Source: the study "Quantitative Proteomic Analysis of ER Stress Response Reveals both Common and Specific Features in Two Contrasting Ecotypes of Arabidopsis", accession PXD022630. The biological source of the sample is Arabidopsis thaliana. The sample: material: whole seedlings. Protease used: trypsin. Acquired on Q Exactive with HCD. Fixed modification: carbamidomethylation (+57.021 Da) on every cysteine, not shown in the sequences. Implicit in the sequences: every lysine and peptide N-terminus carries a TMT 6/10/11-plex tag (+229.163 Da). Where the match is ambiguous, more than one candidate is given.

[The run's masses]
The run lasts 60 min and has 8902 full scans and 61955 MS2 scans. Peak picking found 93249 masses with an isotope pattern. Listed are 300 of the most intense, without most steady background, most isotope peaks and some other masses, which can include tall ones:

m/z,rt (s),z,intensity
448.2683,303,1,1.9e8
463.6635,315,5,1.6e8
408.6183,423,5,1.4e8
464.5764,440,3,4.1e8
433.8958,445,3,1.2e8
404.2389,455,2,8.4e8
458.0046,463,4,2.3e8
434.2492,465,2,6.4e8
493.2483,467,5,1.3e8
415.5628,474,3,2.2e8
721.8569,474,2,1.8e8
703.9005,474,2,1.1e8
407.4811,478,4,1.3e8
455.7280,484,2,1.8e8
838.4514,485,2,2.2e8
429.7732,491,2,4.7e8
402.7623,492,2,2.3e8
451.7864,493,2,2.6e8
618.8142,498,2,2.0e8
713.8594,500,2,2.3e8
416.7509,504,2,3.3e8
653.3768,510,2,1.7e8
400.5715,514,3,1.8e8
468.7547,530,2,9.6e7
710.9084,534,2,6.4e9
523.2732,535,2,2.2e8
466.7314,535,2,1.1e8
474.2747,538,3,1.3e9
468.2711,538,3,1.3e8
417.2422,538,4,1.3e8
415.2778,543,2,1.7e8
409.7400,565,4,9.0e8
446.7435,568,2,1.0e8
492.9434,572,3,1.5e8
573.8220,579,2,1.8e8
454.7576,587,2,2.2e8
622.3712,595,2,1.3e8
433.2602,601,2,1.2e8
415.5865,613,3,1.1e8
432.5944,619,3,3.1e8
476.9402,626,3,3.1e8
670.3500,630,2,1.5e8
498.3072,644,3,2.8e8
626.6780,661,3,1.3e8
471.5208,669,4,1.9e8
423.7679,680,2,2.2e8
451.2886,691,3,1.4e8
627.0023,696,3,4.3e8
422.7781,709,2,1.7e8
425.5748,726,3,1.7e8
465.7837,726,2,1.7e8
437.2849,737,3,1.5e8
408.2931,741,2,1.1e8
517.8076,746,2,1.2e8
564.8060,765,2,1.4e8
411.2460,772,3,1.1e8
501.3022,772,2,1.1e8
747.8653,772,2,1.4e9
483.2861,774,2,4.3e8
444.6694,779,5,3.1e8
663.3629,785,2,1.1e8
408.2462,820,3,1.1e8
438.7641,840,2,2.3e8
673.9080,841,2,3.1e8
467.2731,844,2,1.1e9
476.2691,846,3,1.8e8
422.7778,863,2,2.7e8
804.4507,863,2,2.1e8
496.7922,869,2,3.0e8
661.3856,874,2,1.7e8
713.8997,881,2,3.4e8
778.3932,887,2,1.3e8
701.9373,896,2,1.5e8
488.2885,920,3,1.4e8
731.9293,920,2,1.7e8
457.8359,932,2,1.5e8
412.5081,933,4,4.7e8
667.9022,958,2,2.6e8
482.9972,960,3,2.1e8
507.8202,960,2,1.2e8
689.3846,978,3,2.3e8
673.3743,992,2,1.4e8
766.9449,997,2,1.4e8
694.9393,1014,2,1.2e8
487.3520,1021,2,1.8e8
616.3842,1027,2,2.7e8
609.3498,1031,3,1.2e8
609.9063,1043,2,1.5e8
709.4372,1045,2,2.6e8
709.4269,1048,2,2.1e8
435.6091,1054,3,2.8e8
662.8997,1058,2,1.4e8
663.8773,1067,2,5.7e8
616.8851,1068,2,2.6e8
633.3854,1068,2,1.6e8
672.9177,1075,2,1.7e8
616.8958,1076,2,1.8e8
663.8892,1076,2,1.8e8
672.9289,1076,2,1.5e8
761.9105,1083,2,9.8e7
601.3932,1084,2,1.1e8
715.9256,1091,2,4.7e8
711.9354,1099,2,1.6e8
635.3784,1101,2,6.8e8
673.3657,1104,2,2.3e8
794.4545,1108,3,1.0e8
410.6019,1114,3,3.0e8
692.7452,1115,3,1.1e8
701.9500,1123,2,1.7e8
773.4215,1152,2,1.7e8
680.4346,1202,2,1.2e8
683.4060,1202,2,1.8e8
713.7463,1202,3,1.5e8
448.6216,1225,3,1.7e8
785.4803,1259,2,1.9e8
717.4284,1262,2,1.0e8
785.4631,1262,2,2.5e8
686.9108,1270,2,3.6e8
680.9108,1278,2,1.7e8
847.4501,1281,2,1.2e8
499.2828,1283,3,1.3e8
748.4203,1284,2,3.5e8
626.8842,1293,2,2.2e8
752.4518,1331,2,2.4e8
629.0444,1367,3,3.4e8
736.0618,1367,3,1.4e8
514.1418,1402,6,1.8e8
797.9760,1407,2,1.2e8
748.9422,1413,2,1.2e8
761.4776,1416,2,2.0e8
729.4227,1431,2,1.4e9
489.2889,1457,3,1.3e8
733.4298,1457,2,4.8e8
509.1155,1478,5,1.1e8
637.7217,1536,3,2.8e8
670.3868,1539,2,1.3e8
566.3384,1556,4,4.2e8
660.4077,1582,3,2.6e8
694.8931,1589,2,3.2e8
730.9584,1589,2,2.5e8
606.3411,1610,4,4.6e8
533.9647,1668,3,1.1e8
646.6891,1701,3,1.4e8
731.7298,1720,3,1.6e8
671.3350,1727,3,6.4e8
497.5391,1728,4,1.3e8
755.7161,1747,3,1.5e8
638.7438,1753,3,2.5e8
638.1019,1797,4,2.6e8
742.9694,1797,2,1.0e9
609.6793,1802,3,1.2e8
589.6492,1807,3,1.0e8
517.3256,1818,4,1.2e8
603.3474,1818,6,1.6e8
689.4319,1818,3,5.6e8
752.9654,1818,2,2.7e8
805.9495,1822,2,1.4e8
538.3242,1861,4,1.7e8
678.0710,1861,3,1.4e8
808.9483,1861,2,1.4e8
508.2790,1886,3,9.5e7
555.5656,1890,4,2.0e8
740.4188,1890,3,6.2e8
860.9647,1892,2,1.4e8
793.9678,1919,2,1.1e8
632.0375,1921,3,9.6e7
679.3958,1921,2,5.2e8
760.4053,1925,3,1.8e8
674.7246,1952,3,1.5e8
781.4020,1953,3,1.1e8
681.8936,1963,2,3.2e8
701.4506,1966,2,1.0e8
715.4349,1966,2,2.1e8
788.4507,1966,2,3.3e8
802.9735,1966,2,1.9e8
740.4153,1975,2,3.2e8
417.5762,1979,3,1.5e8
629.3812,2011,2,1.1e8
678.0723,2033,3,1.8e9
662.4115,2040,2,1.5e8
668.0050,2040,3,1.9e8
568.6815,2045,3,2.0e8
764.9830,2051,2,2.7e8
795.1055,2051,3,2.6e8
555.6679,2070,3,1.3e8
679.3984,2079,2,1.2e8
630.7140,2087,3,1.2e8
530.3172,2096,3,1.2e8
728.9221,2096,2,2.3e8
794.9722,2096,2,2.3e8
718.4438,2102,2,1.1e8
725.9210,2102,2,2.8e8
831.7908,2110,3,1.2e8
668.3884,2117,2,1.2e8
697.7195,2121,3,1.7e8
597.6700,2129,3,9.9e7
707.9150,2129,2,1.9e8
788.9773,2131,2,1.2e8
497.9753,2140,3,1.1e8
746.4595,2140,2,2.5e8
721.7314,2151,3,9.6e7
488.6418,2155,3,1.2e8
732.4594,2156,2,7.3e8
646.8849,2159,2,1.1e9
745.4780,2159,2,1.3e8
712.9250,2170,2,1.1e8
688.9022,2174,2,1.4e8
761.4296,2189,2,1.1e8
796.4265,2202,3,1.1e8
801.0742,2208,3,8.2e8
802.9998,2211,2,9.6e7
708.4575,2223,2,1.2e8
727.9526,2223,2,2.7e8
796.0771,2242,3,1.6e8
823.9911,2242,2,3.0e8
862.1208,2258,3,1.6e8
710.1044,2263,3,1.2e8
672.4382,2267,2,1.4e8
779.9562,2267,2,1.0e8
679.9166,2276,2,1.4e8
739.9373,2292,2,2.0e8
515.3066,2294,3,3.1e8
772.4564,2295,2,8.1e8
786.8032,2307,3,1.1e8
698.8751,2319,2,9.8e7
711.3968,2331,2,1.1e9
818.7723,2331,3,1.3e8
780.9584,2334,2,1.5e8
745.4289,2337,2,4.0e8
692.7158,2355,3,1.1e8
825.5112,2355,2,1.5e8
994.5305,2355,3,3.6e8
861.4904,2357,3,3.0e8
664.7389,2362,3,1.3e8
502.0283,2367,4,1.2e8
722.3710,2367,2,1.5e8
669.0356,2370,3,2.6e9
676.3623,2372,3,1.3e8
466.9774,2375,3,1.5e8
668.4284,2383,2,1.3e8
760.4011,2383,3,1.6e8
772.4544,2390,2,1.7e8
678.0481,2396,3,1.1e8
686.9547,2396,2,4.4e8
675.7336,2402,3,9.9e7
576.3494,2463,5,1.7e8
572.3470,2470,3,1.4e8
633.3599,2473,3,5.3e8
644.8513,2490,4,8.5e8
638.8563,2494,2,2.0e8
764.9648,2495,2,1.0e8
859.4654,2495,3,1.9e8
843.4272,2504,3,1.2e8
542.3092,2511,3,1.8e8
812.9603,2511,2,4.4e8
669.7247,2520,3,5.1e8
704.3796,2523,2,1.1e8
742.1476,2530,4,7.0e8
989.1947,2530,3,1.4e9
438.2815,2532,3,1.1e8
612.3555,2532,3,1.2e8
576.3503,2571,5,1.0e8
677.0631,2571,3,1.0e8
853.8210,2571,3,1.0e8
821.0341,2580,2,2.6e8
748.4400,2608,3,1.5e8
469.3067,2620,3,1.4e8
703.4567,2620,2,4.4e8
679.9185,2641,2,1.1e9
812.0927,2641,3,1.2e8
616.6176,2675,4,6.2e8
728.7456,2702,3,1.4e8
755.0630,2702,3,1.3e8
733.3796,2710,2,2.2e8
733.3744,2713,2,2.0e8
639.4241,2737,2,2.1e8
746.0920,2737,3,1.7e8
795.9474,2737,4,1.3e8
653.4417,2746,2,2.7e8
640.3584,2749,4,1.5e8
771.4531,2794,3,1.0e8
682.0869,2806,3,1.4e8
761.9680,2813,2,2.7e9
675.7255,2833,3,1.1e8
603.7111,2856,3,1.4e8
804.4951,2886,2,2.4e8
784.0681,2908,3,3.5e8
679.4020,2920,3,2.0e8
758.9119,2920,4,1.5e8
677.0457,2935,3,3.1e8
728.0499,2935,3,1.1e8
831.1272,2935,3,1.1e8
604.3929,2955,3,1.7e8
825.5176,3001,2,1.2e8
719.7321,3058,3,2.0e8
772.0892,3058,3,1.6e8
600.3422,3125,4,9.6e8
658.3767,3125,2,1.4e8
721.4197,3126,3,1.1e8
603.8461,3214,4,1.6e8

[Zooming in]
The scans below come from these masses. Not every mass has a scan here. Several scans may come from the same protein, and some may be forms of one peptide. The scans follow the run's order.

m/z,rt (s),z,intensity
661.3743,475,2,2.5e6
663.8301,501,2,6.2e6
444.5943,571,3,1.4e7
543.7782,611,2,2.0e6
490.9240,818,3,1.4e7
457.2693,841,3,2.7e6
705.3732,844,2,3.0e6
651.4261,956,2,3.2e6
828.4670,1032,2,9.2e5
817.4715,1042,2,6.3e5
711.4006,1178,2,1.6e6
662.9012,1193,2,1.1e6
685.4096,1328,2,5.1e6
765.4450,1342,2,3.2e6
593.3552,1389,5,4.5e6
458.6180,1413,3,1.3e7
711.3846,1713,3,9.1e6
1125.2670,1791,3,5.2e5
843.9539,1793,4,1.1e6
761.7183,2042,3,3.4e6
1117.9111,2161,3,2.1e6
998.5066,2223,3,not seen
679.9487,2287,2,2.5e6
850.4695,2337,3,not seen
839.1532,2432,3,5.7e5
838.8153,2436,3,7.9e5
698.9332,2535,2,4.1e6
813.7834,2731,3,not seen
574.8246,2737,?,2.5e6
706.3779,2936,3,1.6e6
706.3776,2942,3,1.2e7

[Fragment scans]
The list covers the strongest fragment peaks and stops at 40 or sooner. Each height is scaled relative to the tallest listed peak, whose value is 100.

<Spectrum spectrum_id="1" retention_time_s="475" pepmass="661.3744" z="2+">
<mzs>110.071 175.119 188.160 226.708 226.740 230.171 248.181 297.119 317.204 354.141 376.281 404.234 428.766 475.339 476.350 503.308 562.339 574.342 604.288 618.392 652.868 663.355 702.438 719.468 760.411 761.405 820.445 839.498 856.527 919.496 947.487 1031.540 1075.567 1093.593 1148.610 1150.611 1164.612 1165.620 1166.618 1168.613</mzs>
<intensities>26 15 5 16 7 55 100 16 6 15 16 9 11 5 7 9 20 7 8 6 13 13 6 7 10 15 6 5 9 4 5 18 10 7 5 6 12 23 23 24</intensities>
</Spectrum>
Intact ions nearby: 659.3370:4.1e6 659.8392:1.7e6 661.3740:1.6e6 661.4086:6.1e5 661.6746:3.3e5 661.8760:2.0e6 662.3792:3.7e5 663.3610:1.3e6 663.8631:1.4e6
Explained peaks:
376.281  y1
562.339  y3
317.204  b1
404.234  b2
503.308  b3
574.342  b4
760.411  b6
652.868  precursor-17(2+)
230.171  intact tag
Suggested sequence: SSVAADGEK
Estimated probability: 90%
From: Protein REDUCED CHLOROPLAST COVERAGE 2 (REC2, F4JKH6)

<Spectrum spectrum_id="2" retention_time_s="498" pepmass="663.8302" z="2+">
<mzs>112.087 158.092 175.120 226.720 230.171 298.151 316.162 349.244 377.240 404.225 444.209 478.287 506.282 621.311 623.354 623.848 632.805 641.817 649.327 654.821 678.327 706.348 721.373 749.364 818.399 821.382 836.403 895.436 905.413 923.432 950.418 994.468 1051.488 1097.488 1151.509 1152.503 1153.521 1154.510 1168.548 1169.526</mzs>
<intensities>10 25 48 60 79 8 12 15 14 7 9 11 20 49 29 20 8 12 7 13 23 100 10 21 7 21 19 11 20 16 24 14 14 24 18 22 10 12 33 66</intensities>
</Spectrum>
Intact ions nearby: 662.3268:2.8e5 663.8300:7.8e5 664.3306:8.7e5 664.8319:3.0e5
Explained peaks:
175.120  y1
404.225  y4
649.327  y7
706.348  y8
821.382  y9
950.418  y10
377.240  b1
506.282  b2
621.311  b3
678.327  b4
749.364  b5
836.403  b6
923.432  b7
994.468  b8
1051.488  b9
158.092  y1-17
316.162  y3-17
818.399  b6-18
905.413  b7-18
349.244  a1
478.287  a2
721.373  a5
895.436  a7
654.821  precursor-18(2+)
112.087  immonium R-17
230.171  intact tag
Suggested sequence: FEDGASSAGTR
Estimated probability: 90%
From: Ethanolamine-phosphate cytidylyltransferase (PECT1, Q9ZVI9)

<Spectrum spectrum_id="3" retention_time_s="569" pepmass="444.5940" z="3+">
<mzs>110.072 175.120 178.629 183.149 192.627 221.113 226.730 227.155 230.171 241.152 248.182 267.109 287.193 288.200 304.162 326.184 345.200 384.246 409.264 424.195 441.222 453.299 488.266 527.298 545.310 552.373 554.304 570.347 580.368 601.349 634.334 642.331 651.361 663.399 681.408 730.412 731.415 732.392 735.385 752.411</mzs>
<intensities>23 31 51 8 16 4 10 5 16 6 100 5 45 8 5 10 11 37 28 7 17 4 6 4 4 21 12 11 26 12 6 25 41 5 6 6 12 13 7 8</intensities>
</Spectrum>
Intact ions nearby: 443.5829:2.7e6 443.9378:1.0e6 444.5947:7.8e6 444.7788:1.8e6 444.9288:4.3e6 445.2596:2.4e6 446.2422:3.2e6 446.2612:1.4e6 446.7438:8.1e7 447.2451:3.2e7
Explained peaks:
175.120  y1
304.162  y2
441.222  y3
221.113  y3(2+)
554.304  y4
651.361  y5
326.184  y5(2+)
752.411  y6
287.193  b1
384.246  b2
580.368  b4
681.408  b5
424.195  y3-17
634.334  y5-17
735.385  y6-17
663.399  b5-18
453.299  a3
552.373  a4
267.109  internal-HE
110.072  immonium H
230.171  intact tag
288.200  b1+i
Suggested sequence: GPPVTPLHER
Estimated probability: 90%
From: Ethanolamine-phosphate cytidylyltransferase (PECT1, Q9ZVI9)

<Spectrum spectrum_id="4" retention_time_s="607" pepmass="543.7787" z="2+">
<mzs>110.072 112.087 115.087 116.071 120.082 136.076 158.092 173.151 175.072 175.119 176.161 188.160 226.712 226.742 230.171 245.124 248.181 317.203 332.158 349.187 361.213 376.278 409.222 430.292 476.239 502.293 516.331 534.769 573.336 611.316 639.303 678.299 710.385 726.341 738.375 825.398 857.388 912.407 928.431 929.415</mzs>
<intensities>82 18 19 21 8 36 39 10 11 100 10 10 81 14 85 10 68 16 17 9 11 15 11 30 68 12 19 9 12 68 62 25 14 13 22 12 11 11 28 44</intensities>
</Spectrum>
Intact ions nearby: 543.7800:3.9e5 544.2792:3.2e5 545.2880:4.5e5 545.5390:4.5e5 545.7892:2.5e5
Explained peaks:
175.119  y1
349.187  y3
611.316  y5
726.341  y6
361.213  b1
476.239  b2
639.303  b3
738.375  b4
825.398  b5
158.092  y1-17
245.124  y2-17
332.158  y3-17
710.385  a4
534.769  precursor-18(2+)
175.072  internal-SS
112.087  immonium R-17
136.076  immonium Y
230.171  intact tag
Suggested sequence: MDYVSSR
Estimated probability: 99%
From: Flavonol 3-O-glucosyltransferase UGT71C4 (UGT71C4, Q9LML6)

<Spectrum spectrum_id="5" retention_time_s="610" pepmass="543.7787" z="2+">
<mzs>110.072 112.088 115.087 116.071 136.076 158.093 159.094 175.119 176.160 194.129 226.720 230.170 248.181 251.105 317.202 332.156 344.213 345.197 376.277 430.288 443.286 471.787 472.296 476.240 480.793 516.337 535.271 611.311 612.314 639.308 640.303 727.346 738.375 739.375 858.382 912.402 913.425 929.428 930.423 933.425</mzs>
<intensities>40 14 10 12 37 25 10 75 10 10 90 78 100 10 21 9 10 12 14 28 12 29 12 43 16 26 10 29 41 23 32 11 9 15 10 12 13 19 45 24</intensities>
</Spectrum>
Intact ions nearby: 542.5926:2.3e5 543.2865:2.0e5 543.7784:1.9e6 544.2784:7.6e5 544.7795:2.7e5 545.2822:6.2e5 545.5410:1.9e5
Same precursor as scan 4 and at about the same time. The peaks in common include that scan's b2, b3, b4, y1 and y5.
Explained peaks:
175.119  y1
611.311  y5
476.240  b2
639.308  b3
738.375  b4
158.093  y1-17
332.156  y3-17
535.271  precursor-17(2+)
112.088  immonium R-17
136.076  immonium Y
230.170  intact tag
Suggested sequence: MDYVSSR
Estimated probability: 99%
From: Flavonol 3-O-glucosyltransferase UGT71C4 (UGT71C4, Q9LML6)

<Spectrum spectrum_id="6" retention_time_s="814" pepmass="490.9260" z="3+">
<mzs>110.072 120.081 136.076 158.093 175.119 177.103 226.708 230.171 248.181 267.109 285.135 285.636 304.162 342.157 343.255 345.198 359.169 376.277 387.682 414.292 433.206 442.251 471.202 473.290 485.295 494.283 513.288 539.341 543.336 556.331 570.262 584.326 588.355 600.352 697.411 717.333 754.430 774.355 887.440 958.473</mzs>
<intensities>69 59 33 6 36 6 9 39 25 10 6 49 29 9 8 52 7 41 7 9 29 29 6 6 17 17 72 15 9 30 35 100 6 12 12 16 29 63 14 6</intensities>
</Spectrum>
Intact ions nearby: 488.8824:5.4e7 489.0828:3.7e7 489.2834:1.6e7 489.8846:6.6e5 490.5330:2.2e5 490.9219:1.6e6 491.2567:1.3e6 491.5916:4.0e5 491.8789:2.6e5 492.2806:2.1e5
Explained peaks:
175.119  y1
304.162  y2
433.206  y3
570.262  y4
285.636  y4(2+)
717.333  y5
359.169  y5(2+)
774.355  y6
387.682  y6(2+)
887.440  y7
958.473  y8
345.198  b1
442.251  b2
513.288  b3
584.326  b4
697.411  b5
754.430  b6
158.093  y1-17
485.295  a3
556.331  a4
267.109  internal-HE
285.135  internal-FH
342.157  internal-GFH
471.202  internal-GFHE
110.072  immonium H
120.081  immonium F
230.171  intact tag
Suggested sequence: DPAALGFHEER
Estimated probability: 99%
From: Protein REDUCED CHLOROPLAST COVERAGE 2 (REC2, F4JKH6)

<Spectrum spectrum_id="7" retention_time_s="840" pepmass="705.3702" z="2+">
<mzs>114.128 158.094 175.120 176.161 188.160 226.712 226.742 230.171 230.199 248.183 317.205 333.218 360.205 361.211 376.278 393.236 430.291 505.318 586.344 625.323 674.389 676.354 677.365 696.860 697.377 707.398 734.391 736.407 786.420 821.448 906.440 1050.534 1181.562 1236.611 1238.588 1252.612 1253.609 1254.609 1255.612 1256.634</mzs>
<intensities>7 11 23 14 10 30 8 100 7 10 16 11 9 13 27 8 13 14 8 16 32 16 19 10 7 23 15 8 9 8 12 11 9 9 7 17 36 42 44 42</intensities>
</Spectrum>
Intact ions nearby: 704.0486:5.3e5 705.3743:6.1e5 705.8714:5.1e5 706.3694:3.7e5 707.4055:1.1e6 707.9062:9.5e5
Explained peaks:
376.278  y1
505.318  y2
677.365  y4
734.391  y5
317.205  b1
430.291  b2
676.354  b4
696.860  precursor-17(2+)
230.171  intact tag
Suggested sequence: SLMDGGDEK
Estimated probability: 90%
From: Flavonol 3-O-glucosyltransferase UGT71C4 (UGT71C4, Q9LML6)

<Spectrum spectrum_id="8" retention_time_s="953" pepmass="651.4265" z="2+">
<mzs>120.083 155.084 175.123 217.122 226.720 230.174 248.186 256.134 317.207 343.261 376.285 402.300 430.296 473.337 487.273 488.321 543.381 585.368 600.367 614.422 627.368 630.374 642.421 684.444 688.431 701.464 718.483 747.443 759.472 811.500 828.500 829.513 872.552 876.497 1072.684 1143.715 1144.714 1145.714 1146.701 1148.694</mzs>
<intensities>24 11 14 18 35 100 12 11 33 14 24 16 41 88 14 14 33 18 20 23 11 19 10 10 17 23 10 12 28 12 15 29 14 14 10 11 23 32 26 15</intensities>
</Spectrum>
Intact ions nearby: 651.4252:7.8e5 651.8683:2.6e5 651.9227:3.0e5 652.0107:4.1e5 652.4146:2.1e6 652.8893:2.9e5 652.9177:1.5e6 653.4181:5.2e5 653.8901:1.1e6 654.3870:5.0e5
Explained peaks:
376.285  y1
473.337  y2
688.431  y4
759.472  y5
872.552  y6
317.207  b1
430.296  b2
543.381  b3
614.422  b4
701.464  b5
829.513  b6
811.500  b6-18
402.300  a2
642.421  precursor-18(2+)
230.174  intact tag
Suggested sequence: SLIASQPK
Estimated probability: 99%
From: Flavonol 3-O-glucosyltransferase UGT71C4 (UGT71C4, Q9LML6)

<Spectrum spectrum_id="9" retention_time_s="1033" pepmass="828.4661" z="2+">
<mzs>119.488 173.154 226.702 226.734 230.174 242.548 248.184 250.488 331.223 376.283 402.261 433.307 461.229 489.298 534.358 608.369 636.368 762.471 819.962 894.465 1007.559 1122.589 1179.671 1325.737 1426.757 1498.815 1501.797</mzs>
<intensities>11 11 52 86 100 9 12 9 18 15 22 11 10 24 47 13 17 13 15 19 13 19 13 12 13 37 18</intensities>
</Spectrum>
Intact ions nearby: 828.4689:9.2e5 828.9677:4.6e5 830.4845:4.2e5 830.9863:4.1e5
Explained peaks:
376.283  y1
433.307  y2
534.358  y3
762.471  y5
331.223  b1
402.261  b2
489.298  b3
636.368  b4
894.465  b7
1007.559  b8
1122.589  b9
608.369  a4
819.962  precursor-17(2+)
230.174  intact tag
Suggested sequence: TASFSGNIDTGK
Estimated probability: 99%
From: Uncharacterized protein T2E22.5 (T2E22.5, Q9C7B4)

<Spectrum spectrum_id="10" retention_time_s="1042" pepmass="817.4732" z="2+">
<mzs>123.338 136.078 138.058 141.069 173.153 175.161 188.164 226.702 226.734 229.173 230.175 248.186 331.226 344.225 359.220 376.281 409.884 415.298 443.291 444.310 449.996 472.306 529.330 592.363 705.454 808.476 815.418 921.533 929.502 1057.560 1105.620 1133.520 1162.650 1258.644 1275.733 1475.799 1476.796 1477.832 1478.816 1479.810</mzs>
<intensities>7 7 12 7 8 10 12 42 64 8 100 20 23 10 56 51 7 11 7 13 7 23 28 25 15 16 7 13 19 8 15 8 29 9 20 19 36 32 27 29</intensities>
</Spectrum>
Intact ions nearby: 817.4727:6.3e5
Explained peaks:
376.281  y1
592.363  y3
705.454  y4
921.533  y6
1105.620  y8
1162.650  y9
1275.733  y10
359.220  b1
472.306  b2
529.330  b3
929.502  b7
1258.644  b10
331.226  a1
444.310  a2
808.476  precursor-18(2+)
230.175  intact tag
Suggested sequence: ELGPSSEISEK
Estimated probability: 99%
From: Uncharacterized TPR repeat-containing protein At1g05150 (At1g05150, O23052)

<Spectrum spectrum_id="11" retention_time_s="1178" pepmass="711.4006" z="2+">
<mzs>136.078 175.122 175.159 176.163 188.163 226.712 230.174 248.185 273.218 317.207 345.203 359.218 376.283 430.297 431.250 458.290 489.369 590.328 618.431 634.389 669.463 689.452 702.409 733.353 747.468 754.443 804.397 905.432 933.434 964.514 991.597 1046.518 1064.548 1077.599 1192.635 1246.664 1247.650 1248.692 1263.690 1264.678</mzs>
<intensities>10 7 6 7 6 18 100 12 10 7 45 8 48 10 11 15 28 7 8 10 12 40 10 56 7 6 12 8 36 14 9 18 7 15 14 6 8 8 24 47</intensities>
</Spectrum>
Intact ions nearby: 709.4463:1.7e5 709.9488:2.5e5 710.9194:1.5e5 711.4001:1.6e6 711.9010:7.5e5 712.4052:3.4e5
Explained peaks:
376.283  y1
489.369  y2
689.452  y4
964.514  y6
1077.599  y7
345.203  b1
458.290  b2
733.353  b4
804.397  b5
933.434  b6
1046.518  b7
317.207  a1
430.297  a2
590.328  a3
905.432  a6
230.174  intact tag
Suggested sequence: DLCDAELK
Estimated probability: 99%
From: Protein REDUCED CHLOROPLAST COVERAGE 2 (REC2, F4JKH6)

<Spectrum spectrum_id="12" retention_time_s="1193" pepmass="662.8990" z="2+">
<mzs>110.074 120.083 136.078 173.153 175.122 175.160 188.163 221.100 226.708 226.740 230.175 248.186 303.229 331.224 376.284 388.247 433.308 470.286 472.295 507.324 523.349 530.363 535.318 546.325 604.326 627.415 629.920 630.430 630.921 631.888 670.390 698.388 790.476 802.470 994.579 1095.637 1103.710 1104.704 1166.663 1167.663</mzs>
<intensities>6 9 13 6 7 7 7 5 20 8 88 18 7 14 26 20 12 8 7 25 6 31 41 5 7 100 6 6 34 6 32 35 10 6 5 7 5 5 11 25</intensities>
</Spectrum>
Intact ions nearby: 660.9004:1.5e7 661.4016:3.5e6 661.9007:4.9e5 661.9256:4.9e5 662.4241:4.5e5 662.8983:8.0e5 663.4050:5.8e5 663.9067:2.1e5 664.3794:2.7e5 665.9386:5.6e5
Explained peaks:
376.284  y1
433.308  y2
530.363  y3
627.415  y4
790.476  y5
994.579  y7
331.224  b1
388.247  b2
535.318  b3
698.388  b4
303.229  a1
507.324  a3
670.390  a4
120.083  immonium F
136.078  immonium Y
230.175  intact tag
Suggested sequence: TGFYPPGK
Estimated probability: 99%
From: Protein REDUCED CHLOROPLAST COVERAGE 2 (REC2, F4JKH6)

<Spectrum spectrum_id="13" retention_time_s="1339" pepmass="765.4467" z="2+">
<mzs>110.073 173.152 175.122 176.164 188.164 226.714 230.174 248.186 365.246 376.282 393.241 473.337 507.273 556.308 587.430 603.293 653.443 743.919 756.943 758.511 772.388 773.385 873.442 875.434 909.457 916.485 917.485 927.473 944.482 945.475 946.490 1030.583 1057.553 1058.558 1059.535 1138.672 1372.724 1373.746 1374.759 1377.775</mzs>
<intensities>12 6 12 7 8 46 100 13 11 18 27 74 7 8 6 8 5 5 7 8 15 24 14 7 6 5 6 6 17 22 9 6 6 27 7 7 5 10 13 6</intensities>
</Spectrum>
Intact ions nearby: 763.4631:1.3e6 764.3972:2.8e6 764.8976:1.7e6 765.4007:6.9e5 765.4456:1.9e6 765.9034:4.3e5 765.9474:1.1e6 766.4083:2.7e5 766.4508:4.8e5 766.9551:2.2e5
Explained peaks:
376.282  y1
473.337  y2
758.511  y5
393.241  b1
556.308  b2
772.388  b4
873.442  b5
944.482  b6
1057.553  b7
365.246  a1
916.485  a6
756.943  precursor-17(2+)
230.174  intact tag
Suggested sequence: YYTDTALPK
Estimated probability: 99%
From: Protein REDUCED CHLOROPLAST COVERAGE 2 (REC2, F4JKH6)

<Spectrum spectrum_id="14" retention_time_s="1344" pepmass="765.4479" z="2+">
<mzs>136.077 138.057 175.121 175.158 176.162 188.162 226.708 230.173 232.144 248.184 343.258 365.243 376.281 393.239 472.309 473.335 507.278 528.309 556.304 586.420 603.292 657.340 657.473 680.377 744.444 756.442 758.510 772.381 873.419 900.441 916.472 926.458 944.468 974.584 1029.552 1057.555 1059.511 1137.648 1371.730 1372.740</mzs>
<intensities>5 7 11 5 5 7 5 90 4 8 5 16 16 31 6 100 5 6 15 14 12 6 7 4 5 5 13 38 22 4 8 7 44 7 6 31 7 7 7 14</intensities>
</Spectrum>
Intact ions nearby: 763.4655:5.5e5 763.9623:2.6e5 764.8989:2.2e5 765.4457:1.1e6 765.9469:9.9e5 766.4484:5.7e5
Same precursor as scan 13 and at about the same time. Recurring here: that scan's b1, b2, b4, b6, b7, y1, y2 and y5.
Explained peaks:
376.281  y1
473.335  y2
586.420  y3
758.510  y5
974.584  y7
1137.648  y8
393.239  b1
556.304  b2
772.381  b4
944.468  b6
1057.555  b7
926.458  b6-18
365.243  a1
528.309  a2
916.472  a6
1029.552  a7
756.442  precursor-18(2+)
136.077  immonium Y
230.173  intact tag
Suggested sequence: YYTDTALPK
Estimated probability: 99%
From: Protein REDUCED CHLOROPLAST COVERAGE 2 (REC2, F4JKH6)

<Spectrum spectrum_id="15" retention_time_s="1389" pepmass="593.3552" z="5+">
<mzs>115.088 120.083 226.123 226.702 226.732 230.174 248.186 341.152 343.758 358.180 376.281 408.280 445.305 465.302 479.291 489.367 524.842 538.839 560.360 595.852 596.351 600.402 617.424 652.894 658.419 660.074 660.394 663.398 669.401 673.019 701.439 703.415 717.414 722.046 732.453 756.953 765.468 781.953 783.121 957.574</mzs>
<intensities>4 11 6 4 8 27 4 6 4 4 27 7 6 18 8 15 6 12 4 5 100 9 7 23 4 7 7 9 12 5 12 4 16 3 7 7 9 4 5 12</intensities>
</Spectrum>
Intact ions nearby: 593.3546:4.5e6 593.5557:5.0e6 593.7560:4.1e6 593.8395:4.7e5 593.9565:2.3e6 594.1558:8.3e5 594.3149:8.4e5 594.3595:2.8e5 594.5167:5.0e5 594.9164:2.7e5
Explained peaks:
376.281  y1
489.367  y2
617.424  y3
732.453  y4
957.574  y6
479.291  y6(2+)
701.439  y8(2+)
765.468  y9(2+)
343.758  b2(2+)
408.280  b3(2+)
465.302  b4(2+)
538.839  b5(2+)
596.351  b6(2+)
652.894  b7(2+)
717.414  b8(2+)
669.401  b11(3+)
600.402  y3-17
756.953  y9-17(2+)
226.123  internal-PQ
341.152  internal-PQD
445.305  internal-SK
120.083  immonium F
230.174  intact tag
Suggested sequence: KVENFDLEQSKPQDQLK
Estimated probability: 99%
From: Protein REDUCED CHLOROPLAST COVERAGE 2 (REC2, F4JKH6)

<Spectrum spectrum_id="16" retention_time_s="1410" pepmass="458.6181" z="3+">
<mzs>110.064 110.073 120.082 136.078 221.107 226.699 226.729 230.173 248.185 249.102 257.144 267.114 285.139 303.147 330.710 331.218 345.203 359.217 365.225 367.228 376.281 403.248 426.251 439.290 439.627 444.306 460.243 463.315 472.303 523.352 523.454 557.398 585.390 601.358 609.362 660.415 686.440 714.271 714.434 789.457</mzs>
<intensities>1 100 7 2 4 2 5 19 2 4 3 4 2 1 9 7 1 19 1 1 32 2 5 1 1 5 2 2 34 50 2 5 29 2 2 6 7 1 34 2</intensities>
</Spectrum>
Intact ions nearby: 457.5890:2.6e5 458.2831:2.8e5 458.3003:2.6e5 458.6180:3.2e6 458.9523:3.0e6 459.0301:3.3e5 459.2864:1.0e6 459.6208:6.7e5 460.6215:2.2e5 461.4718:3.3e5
Explained peaks:
376.281  y1
523.352  y2
660.415  y3
330.710  y3(2+)
789.457  y4
359.217  b1
472.303  b2
585.390  b3
714.434  b4
426.251  b5(2+)
444.306  a2
557.398  a3
686.440  a4
249.102  internal-EH-18
257.144  internal-HF-28
267.114  internal-EH
285.139  internal-HF
110.073  immonium H
120.082  immonium F
230.173  intact tag
331.218  y3(2+)+i
Suggested sequence: ELLEHFK
Estimated probability: 95%
From: Glutathione S-transferase U26 (GSTU26, Q9SHH8)

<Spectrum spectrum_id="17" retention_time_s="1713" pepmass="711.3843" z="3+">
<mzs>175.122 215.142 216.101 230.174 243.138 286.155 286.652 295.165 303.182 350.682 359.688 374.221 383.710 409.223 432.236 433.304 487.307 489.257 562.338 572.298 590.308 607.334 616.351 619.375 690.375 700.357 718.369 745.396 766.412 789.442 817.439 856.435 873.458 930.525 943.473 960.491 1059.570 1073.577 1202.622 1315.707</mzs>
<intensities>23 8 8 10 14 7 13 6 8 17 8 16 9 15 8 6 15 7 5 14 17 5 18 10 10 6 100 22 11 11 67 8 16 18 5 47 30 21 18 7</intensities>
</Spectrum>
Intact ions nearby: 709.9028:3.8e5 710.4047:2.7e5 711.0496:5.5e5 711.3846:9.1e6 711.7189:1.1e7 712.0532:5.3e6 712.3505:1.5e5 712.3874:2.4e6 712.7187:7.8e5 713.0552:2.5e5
Explained peaks:
175.122  y1
303.182  y2
374.221  y3
487.307  y4
616.351  y5
745.396  y6
873.458  y7
960.491  y8
1073.577  y9
1202.622  y10
1315.707  y11
432.236  b2
489.257  b3
590.308  b4
718.369  b5
817.439  b6
930.525  b7
1059.570  b8
286.155  y2-17
856.435  y7-17
572.298  b4-18
700.357  b5-18
690.375  a5
789.442  a6
215.142  internal-LE-28
216.101  internal-SQ
243.138  internal-LE
230.174  intact tag
Suggested sequence: SDGTQVLEISQEELAQR
Estimated probability: 99%
From: Protein REDUCED CHLOROPLAST COVERAGE 2 (REC2, F4JKH6)

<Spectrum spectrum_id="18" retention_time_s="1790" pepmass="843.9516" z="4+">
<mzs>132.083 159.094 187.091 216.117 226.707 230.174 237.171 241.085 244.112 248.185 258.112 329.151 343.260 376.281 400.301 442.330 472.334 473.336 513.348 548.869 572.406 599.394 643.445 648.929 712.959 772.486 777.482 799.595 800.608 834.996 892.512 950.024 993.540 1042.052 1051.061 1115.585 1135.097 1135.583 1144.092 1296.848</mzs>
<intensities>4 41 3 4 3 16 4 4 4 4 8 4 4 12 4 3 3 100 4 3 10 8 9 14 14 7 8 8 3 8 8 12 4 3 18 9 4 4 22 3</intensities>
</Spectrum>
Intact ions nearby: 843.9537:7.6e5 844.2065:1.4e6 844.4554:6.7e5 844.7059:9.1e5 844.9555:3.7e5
Explained peaks:
376.281  y1
473.336  y2
237.171  y2(2+)
572.406  y3
643.445  y4
772.486  y5
343.260  b1
442.330  b2
799.595  b3
400.301  b3(2+)
513.348  b5(2+)
548.869  b6(2+)
599.394  b7(2+)
1296.848  b8
648.929  b8(2+)
712.959  b9(2+)
777.482  b10(2+)
834.996  b11(2+)
892.512  b12(2+)
950.024  b13(2+)
993.540  b14(2+)
1051.061  b15(2+)
1115.585  b16(2+)
1144.092  b17(2+)
1042.052  b15-18(2+)
1135.583  b17-17(2+)
216.117  internal-GW-28
244.112  internal-GW
258.112  internal-QE
329.151  internal-QEA
159.094  immonium W
230.174  intact tag
800.608  b3+i
Suggested sequence: LVKPEATVQEDDDSDEGWQEAVPK
Estimated probability: 99%
From: a variant or close relative of Protein REDUCED CHLOROPLAST COVERAGE 2 (REC2, F4JKH6)

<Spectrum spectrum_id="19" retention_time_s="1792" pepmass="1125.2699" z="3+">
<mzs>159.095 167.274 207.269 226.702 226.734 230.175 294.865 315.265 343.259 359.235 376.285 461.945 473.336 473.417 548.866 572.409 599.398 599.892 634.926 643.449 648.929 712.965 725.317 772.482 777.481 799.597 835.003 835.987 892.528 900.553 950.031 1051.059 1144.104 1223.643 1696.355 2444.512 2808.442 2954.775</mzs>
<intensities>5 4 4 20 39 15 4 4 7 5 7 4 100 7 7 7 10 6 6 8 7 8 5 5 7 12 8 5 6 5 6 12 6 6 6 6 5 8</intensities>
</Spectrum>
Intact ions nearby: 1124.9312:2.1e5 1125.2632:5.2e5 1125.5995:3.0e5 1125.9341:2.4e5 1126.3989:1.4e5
Explained peaks:
376.285  y1
473.336  y2
572.409  y3
643.449  y4
772.482  y5
900.553  y6
343.259  b1
799.597  b3
548.866  b6(2+)
599.398  b7(2+)
648.929  b8(2+)
712.965  b9(2+)
777.481  b10(2+)
835.003  b11(2+)
892.528  b12(2+)
950.031  b13(2+)
1051.059  b15(2+)
1144.104  b17(2+)
315.265  a1
159.095  immonium W
230.175  intact tag
599.892  b7(2+)+i
Suggested sequence: LVKPEATVQEDDDSDEGWQEAVPK with an M+1 precursor
Estimated probability: 99%
From: a variant or close relative of Protein REDUCED CHLOROPLAST COVERAGE 2 (REC2, F4JKH6)

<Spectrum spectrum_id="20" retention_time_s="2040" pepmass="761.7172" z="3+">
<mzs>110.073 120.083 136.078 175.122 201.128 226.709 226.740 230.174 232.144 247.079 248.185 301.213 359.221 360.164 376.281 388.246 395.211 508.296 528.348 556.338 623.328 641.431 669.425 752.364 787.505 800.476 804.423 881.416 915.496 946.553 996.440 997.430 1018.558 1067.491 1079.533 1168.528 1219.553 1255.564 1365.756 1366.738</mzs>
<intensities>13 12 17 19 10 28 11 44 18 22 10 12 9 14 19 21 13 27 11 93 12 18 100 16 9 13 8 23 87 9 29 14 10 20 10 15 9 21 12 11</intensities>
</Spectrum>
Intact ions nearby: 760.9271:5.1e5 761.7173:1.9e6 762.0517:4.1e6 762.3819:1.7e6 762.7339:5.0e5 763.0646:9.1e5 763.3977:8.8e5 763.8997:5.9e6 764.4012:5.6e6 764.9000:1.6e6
Explained peaks:
175.122  y1
232.144  y2
395.211  y3
508.296  y4
623.328  y5
752.364  y6
881.416  y7
996.440  y8
1067.491  y9
1168.528  y10
1255.564  y11
301.213  b1
388.246  b2
556.338  b4
669.425  b5
915.496  b7
528.348  a4
641.431  a5
201.128  internal-LS
247.079  internal-MD
360.164  internal-LMD
136.078  immonium Y
230.174  intact tag
997.430  y8+i
Suggested sequence: ASPALMDLSTADEEDLYGR
Estimated probability: 99%
From: 26S proteasome regulatory subunit 6B homolog (RPT3, Q9SEI4)

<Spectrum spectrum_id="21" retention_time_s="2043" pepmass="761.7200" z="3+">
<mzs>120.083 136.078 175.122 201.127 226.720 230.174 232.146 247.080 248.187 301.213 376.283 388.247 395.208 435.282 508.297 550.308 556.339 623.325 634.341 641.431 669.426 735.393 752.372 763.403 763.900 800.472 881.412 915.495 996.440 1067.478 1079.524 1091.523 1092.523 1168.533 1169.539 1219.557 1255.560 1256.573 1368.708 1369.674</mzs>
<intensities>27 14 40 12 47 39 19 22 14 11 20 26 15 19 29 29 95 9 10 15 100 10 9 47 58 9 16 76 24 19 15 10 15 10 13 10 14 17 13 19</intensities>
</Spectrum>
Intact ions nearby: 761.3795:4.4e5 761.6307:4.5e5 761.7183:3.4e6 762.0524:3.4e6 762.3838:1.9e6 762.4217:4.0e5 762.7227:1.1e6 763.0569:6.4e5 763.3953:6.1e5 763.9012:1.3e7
Same precursor as scan 20 and at about the same time. The peaks in common include that scan's y4, y5, y6, y7, y8, y9, y10 and y11.
Explained peaks:
175.122  y1
232.146  y2
395.208  y3
508.297  y4
623.325  y5
752.372  y6
881.412  y7
996.440  y8
1067.478  y9
1168.533  y10
1255.560  y11
301.213  b1
388.247  b2
556.339  b4
669.426  b5
800.472  b6
915.495  b7
641.431  a5
201.127  internal-LS
247.080  internal-MD
136.078  immonium Y
230.174  intact tag
1169.539  y10+i
1256.573  y11+i
Suggested sequence: ASPALMDLSTADEEDLYGR
Estimated probability: 99%
From: 26S proteasome regulatory subunit 6B homolog (RPT3, Q9SEI4)

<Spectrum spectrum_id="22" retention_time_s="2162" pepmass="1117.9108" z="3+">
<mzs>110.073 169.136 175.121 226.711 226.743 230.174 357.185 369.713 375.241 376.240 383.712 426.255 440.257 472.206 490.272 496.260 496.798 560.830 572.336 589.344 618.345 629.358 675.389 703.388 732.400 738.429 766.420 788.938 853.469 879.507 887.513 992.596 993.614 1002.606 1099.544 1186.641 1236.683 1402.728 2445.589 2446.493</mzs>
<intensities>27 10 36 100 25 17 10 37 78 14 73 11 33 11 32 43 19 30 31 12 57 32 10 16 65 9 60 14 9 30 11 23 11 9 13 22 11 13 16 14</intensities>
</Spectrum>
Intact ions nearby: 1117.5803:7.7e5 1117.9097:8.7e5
Explained peaks:
175.121  y1
375.241  y3
490.272  y4
589.344  y5
703.388  y6
887.513  y8
1186.641  y12
1402.728  y14
572.336  b3
629.358  b4
766.420  b5
383.712  b5(2+)
879.507  b6
440.257  b6(2+)
992.596  b7
496.798  b7(2+)
560.830  b8(2+)
618.345  b9(2+)
732.400  b11(2+)
853.469  b13(2+)
738.429  a5
357.185  internal-LQD
472.206  internal-QDID
110.073  immonium H
230.174  intact tag
376.240  y3+i
993.614  b7+i
Suggested sequence: LNDGHILQDIDIEDQSEGGANALNVN(deam)SLR with an M+1 precursor
Estimated probability: 90%
From: Protein REDUCED CHLOROPLAST COVERAGE 2 (REC2, F4JKH6)

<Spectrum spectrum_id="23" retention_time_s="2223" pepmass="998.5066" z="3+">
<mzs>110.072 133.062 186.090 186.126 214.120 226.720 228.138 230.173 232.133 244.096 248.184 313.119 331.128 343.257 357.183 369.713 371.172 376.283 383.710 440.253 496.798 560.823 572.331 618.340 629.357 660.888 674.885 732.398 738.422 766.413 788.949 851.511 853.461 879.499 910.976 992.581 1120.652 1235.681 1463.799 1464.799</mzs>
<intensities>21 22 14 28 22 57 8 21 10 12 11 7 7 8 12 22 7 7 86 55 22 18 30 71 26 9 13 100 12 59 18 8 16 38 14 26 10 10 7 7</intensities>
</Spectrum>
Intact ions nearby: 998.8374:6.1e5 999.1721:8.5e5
Explained peaks:
133.062  y1
232.133  y2
343.257  b1
572.331  b3
629.357  b4
766.413  b5
383.710  b5(2+)
879.499  b6
440.253  b6(2+)
992.581  b7
496.798  b7(2+)
1120.652  b8
560.823  b8(2+)
1235.681  b9
618.340  b9(2+)
674.885  b10(2+)
1463.799  b11
732.398  b11(2+)
788.949  b12(2+)
853.461  b13(2+)
910.976  b14(2+)
214.120  y2-18
738.422  a5
851.511  a6
186.090  internal-AN
228.138  internal-LN
244.096  internal-QD
313.119  internal-DQS-18
331.128  internal-DQS
357.183  internal-LQD
110.072  immonium H
230.173  intact tag
1464.799  b11+i
Suggested sequence: LNDGHILQDIDIEDQSEGGANALNVN
Estimated probability: 99%
From: Protein REDUCED CHLOROPLAST COVERAGE 2 (REC2, F4JKH6)

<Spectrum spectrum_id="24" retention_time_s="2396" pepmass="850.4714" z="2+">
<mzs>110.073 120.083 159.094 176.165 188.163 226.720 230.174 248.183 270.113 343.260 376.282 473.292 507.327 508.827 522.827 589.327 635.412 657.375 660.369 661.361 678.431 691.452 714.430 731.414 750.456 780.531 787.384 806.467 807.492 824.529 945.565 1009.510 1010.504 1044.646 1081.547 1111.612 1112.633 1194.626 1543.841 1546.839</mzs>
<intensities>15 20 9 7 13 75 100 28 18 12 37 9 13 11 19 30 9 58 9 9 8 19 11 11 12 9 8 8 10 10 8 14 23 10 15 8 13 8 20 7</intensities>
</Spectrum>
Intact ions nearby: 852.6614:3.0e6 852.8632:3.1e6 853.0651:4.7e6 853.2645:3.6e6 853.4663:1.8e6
Explained peaks:
376.282  y1
507.327  y2
691.452  y4
806.467  y5
1111.612  y8
589.327  b3
660.369  b4
731.414  b5
1009.510  b7
120.083  immonium F
230.174  intact tag
Suggested sequence: PFDAAYDALMK
Estimated probability: 99%
From: Protein REDUCED CHLOROPLAST COVERAGE 2 (REC2, F4JKH6)

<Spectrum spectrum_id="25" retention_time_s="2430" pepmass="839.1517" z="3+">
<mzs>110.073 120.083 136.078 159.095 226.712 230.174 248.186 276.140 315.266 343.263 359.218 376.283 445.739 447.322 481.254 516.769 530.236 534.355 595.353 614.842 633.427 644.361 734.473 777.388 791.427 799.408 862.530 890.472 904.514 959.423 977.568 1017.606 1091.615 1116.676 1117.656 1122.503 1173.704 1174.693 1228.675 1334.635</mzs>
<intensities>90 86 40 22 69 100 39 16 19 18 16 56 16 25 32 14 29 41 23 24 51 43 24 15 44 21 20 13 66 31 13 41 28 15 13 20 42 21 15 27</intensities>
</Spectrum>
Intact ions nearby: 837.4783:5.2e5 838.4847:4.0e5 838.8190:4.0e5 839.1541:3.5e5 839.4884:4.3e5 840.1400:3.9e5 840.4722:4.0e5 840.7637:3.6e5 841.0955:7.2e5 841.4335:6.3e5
Explained peaks:
376.283  y1
447.322  y2
534.355  y3
633.427  y4
734.473  y5
862.530  y6
977.568  y7
1091.615  y8
1228.675  y9
614.842  y9(2+)
359.218  b1
644.361  b4
791.427  b5
904.514  b6
1017.606  b7
1116.676  b8
1173.704  b9
110.073  immonium H
120.083  immonium F
230.174  intact tag
1174.693  b9+i
Suggested sequence: ELGDFLLVGIHNDQTVSAK with an M+1 precursor
Estimated probability: 99%
From: Ethanolamine-phosphate cytidylyltransferase (PECT1, Q9ZVI9)

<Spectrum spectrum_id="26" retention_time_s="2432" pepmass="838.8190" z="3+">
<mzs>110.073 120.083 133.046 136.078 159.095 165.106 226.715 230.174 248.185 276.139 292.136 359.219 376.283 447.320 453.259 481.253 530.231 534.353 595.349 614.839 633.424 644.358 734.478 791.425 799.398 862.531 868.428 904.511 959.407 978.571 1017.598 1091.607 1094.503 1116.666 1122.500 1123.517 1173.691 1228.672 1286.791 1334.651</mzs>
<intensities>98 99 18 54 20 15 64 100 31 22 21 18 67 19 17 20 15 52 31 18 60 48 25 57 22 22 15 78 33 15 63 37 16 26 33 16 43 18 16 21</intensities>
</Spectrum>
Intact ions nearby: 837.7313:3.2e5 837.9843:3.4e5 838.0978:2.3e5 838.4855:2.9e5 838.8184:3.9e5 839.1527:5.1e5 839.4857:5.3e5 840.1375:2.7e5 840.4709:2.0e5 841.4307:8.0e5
Explained peaks:
376.283  y1
447.320  y2
534.353  y3
633.424  y4
734.478  y5
862.531  y6
1091.607  y8
1228.672  y9
614.839  y9(2+)
359.219  b1
644.358  b4
791.425  b5
904.511  b6
1017.598  b7
1116.666  b8
1173.691  b9
1286.791  b10
110.073  immonium H
120.083  immonium F
230.174  intact tag
Suggested sequence: ELGDFLLVGIHNDQTVSAK
Estimated probability: 99%
From: Ethanolamine-phosphate cytidylyltransferase (PECT1, Q9ZVI9)

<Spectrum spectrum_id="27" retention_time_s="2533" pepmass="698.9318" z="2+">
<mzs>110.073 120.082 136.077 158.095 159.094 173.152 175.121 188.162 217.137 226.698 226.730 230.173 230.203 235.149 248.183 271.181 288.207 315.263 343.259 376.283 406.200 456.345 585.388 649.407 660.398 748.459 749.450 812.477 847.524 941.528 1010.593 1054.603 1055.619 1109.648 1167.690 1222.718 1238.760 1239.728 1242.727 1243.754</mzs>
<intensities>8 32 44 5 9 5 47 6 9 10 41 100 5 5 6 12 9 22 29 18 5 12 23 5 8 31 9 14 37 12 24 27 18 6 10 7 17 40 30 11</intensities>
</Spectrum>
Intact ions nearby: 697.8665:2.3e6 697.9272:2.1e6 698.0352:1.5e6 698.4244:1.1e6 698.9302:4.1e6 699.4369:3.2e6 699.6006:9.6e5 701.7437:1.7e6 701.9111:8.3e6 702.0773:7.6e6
Explained peaks:
175.121  y1
288.207  y2
649.407  y5
812.477  y6
941.528  y7
1054.603  y8
343.259  b1
456.345  b2
585.388  b3
748.459  b4
847.524  b5
1010.593  b6
1109.648  b7
158.095  y1-17
271.181  y2-17
315.263  a1
406.200  internal-IEY
136.077  immonium Y
230.173  intact tag
1055.619  y8+i
Suggested sequence: IIEYVYVLR
Estimated probability: 99%
From: Glutathione S-transferase U26 (GSTU26, Q9SHH8)

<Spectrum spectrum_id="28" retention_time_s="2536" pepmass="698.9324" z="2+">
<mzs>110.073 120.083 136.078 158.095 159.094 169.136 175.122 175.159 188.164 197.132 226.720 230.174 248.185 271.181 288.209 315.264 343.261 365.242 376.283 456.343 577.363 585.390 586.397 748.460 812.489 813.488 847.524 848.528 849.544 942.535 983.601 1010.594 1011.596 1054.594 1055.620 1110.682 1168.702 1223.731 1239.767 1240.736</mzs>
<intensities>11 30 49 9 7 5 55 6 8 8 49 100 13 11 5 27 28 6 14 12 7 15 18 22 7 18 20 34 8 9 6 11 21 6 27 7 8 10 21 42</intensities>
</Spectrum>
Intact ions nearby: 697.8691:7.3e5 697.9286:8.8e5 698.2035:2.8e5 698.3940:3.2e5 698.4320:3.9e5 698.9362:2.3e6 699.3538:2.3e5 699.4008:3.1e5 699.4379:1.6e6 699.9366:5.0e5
The same precursor as scan 27 and at about the same time. Recurring here: scan 27's b3, b4, b5, b6, y1, y2, y6 and y8.
Explained peaks:
175.122  y1
288.209  y2
812.489  y6
1054.594  y8
343.261  b1
456.343  b2
585.390  b3
748.460  b4
847.524  b5
1010.594  b6
158.095  y1-17
271.181  y2-17
315.264  a1
136.078  immonium Y
230.174  intact tag
Suggested sequence: IIEYVYVLR
Estimated probability: 99%
From: Glutathione S-transferase U26 (GSTU26, Q9SHH8)

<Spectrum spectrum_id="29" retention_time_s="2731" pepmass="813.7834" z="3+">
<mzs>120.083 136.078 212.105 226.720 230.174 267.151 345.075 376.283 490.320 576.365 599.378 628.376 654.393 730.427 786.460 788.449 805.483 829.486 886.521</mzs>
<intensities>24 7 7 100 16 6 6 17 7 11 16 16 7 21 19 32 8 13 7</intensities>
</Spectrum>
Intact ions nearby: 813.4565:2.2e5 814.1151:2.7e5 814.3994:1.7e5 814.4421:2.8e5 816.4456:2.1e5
Explained peaks:
376.283  y1
576.365  y3
788.449  y5
599.378  b3
730.427  b4
829.486  b5
886.521  b6
120.083  immonium F
230.174  intact tag
Suggested sequence: QLQMVGTQFFELPDAEK
Estimated probability: 90%
From: Probable flavonol synthase 5 (FLS5, Q9FFQ4)

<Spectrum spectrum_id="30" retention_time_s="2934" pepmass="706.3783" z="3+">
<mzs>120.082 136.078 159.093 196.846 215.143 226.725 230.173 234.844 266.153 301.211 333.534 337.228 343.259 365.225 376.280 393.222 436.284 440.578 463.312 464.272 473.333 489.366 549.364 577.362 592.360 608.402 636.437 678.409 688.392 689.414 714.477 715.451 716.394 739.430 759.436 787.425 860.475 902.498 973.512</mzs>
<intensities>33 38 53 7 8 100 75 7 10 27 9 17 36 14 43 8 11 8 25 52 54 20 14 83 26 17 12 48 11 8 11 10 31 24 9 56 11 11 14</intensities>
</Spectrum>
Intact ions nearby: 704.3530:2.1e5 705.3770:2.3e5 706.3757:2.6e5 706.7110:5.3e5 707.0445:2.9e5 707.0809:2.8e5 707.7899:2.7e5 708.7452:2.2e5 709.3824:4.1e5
Explained peaks:
376.280  y1
463.312  y2
592.360  y3
739.430  y4
902.498  y5
716.394  b5
787.425  b6
973.512  b7
688.392  a5
759.436  a6
120.082  immonium F
136.078  immonium Y
159.093  immonium W
230.173  intact tag
Suggested sequence: TQDAAAWLEYFESK
Estimated probability: 99%
From: Protein REDUCED CHLOROPLAST COVERAGE 2 (REC2, F4JKH6) (or a close relative)

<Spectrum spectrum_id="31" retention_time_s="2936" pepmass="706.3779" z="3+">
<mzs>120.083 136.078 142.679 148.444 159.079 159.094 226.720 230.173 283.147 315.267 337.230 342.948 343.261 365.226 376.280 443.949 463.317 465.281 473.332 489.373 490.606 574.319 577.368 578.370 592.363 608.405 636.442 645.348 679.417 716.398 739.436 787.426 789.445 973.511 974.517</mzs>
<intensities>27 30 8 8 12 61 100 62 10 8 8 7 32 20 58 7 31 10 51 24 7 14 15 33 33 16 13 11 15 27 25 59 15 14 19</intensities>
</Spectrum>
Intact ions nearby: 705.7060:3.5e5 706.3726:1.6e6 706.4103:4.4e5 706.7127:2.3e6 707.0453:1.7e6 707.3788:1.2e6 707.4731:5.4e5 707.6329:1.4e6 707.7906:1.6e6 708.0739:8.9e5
Same precursor as scan 30 and at about the same time. The peaks in common include that scan's b5, b6, b7, y1, y2, y3 and y4.
Explained peaks:
376.280  y1
463.317  y2
592.363  y3
739.436  y4
574.319  b3
645.348  b4
716.398  b5
787.426  b6
973.511  b7
120.083  immonium F
136.078  immonium Y
159.094  immonium W
230.173  intact tag
Suggested sequence: TQDAAAWLEYFESK
Estimated probability: 99%
From: Protein REDUCED CHLOROPLAST COVERAGE 2 (REC2, F4JKH6) (or a close relative)

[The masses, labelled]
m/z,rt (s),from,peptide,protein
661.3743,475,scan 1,SSVAADGEK,REC2
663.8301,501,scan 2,FEDGASSAGTR,PECT1
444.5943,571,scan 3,GPPVTPLHER,PECT1
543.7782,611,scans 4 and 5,MDYVSSR,UGT71C4
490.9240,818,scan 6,DPAALGFHEER,REC2
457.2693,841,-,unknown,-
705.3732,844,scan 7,SLMDGGDEK,UGT71C4
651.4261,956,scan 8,SLIASQPK,UGT71C4
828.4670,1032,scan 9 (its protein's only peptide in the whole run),TASFSGNIDTGK,T2E22.5 (rests on one peptide)
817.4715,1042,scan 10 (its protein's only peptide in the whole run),ELGPSSEISEK,At1g05150 (rests on one peptide)
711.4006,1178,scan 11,DLCDAELK,REC2
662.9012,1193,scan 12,TGFYPPGK,REC2
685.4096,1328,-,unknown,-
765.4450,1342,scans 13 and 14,YYTDTALPK,REC2
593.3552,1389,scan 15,KVENFDLEQSKPQDQLK,REC2
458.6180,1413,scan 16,ELLEHFK,GSTU26
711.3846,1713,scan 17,SDGTQVLEISQEELAQR,REC2
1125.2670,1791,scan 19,LVKPEATVQEDDDSDEGWQEAVPK with an M+1 precursor,a variant or close relative of REC2
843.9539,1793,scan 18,LVKPEATVQEDDDSDEGWQEAVPK,a variant or close relative of REC2
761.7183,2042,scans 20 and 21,ASPALMDLSTADEEDLYGR,RPT3
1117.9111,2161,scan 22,LNDGHILQDIDIEDQSEGGANALNVN(deam)SLR with an M+1 precursor,REC2
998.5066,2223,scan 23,LNDGHILQDIDIEDQSEGGANALNVN,REC2
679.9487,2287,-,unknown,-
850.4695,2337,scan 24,PFDAAYDALMK,REC2
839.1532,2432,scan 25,ELGDFLLVGIHNDQTVSAK with an M+1 precursor,PECT1
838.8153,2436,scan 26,ELGDFLLVGIHNDQTVSAK,PECT1
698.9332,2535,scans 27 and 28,IIEYVYVLR,GSTU26
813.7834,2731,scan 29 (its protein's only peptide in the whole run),QLQMVGTQFFELPDAEK,FLS5 (rests on one peptide)
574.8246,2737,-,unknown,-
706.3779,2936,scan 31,TQDAAAWLEYFESK,REC2 (or a close relative)
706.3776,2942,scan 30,TQDAAAWLEYFESK,REC2 (or a close relative)

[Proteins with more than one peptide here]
- Scans 1, 6, 11, 12, 13, 14, 15, 17, 18, 19, 22, 23, 24, 30 and 31: 12 peptides of Protein REDUCED CHLOROPLAST COVERAGE 2 (REC2, F4JKH6) or of its close relatives.
- Scans 2, 3, 25 and 26: 3 peptides of Ethanolamine-phosphate cytidylyltransferase (PECT1, Q9ZVI9). These scans cover residues 99-108, 220-230 and 279-297 of its 421 residues.
- Scans 4, 5, 7 and 8: 3 peptides of Flavonol 3-O-glucosyltransferase UGT71C4 (UGT71C4, Q9LML6). These scans cover residues 57-64, 411-417 and 432-440 of its 479 residues.
- Scans 16, 27 and 28: 2 peptides of Glutathione S-transferase U26 (GSTU26, Q9SHH8). These scans cover residues 128-134 and 206-214 of its 220 residues.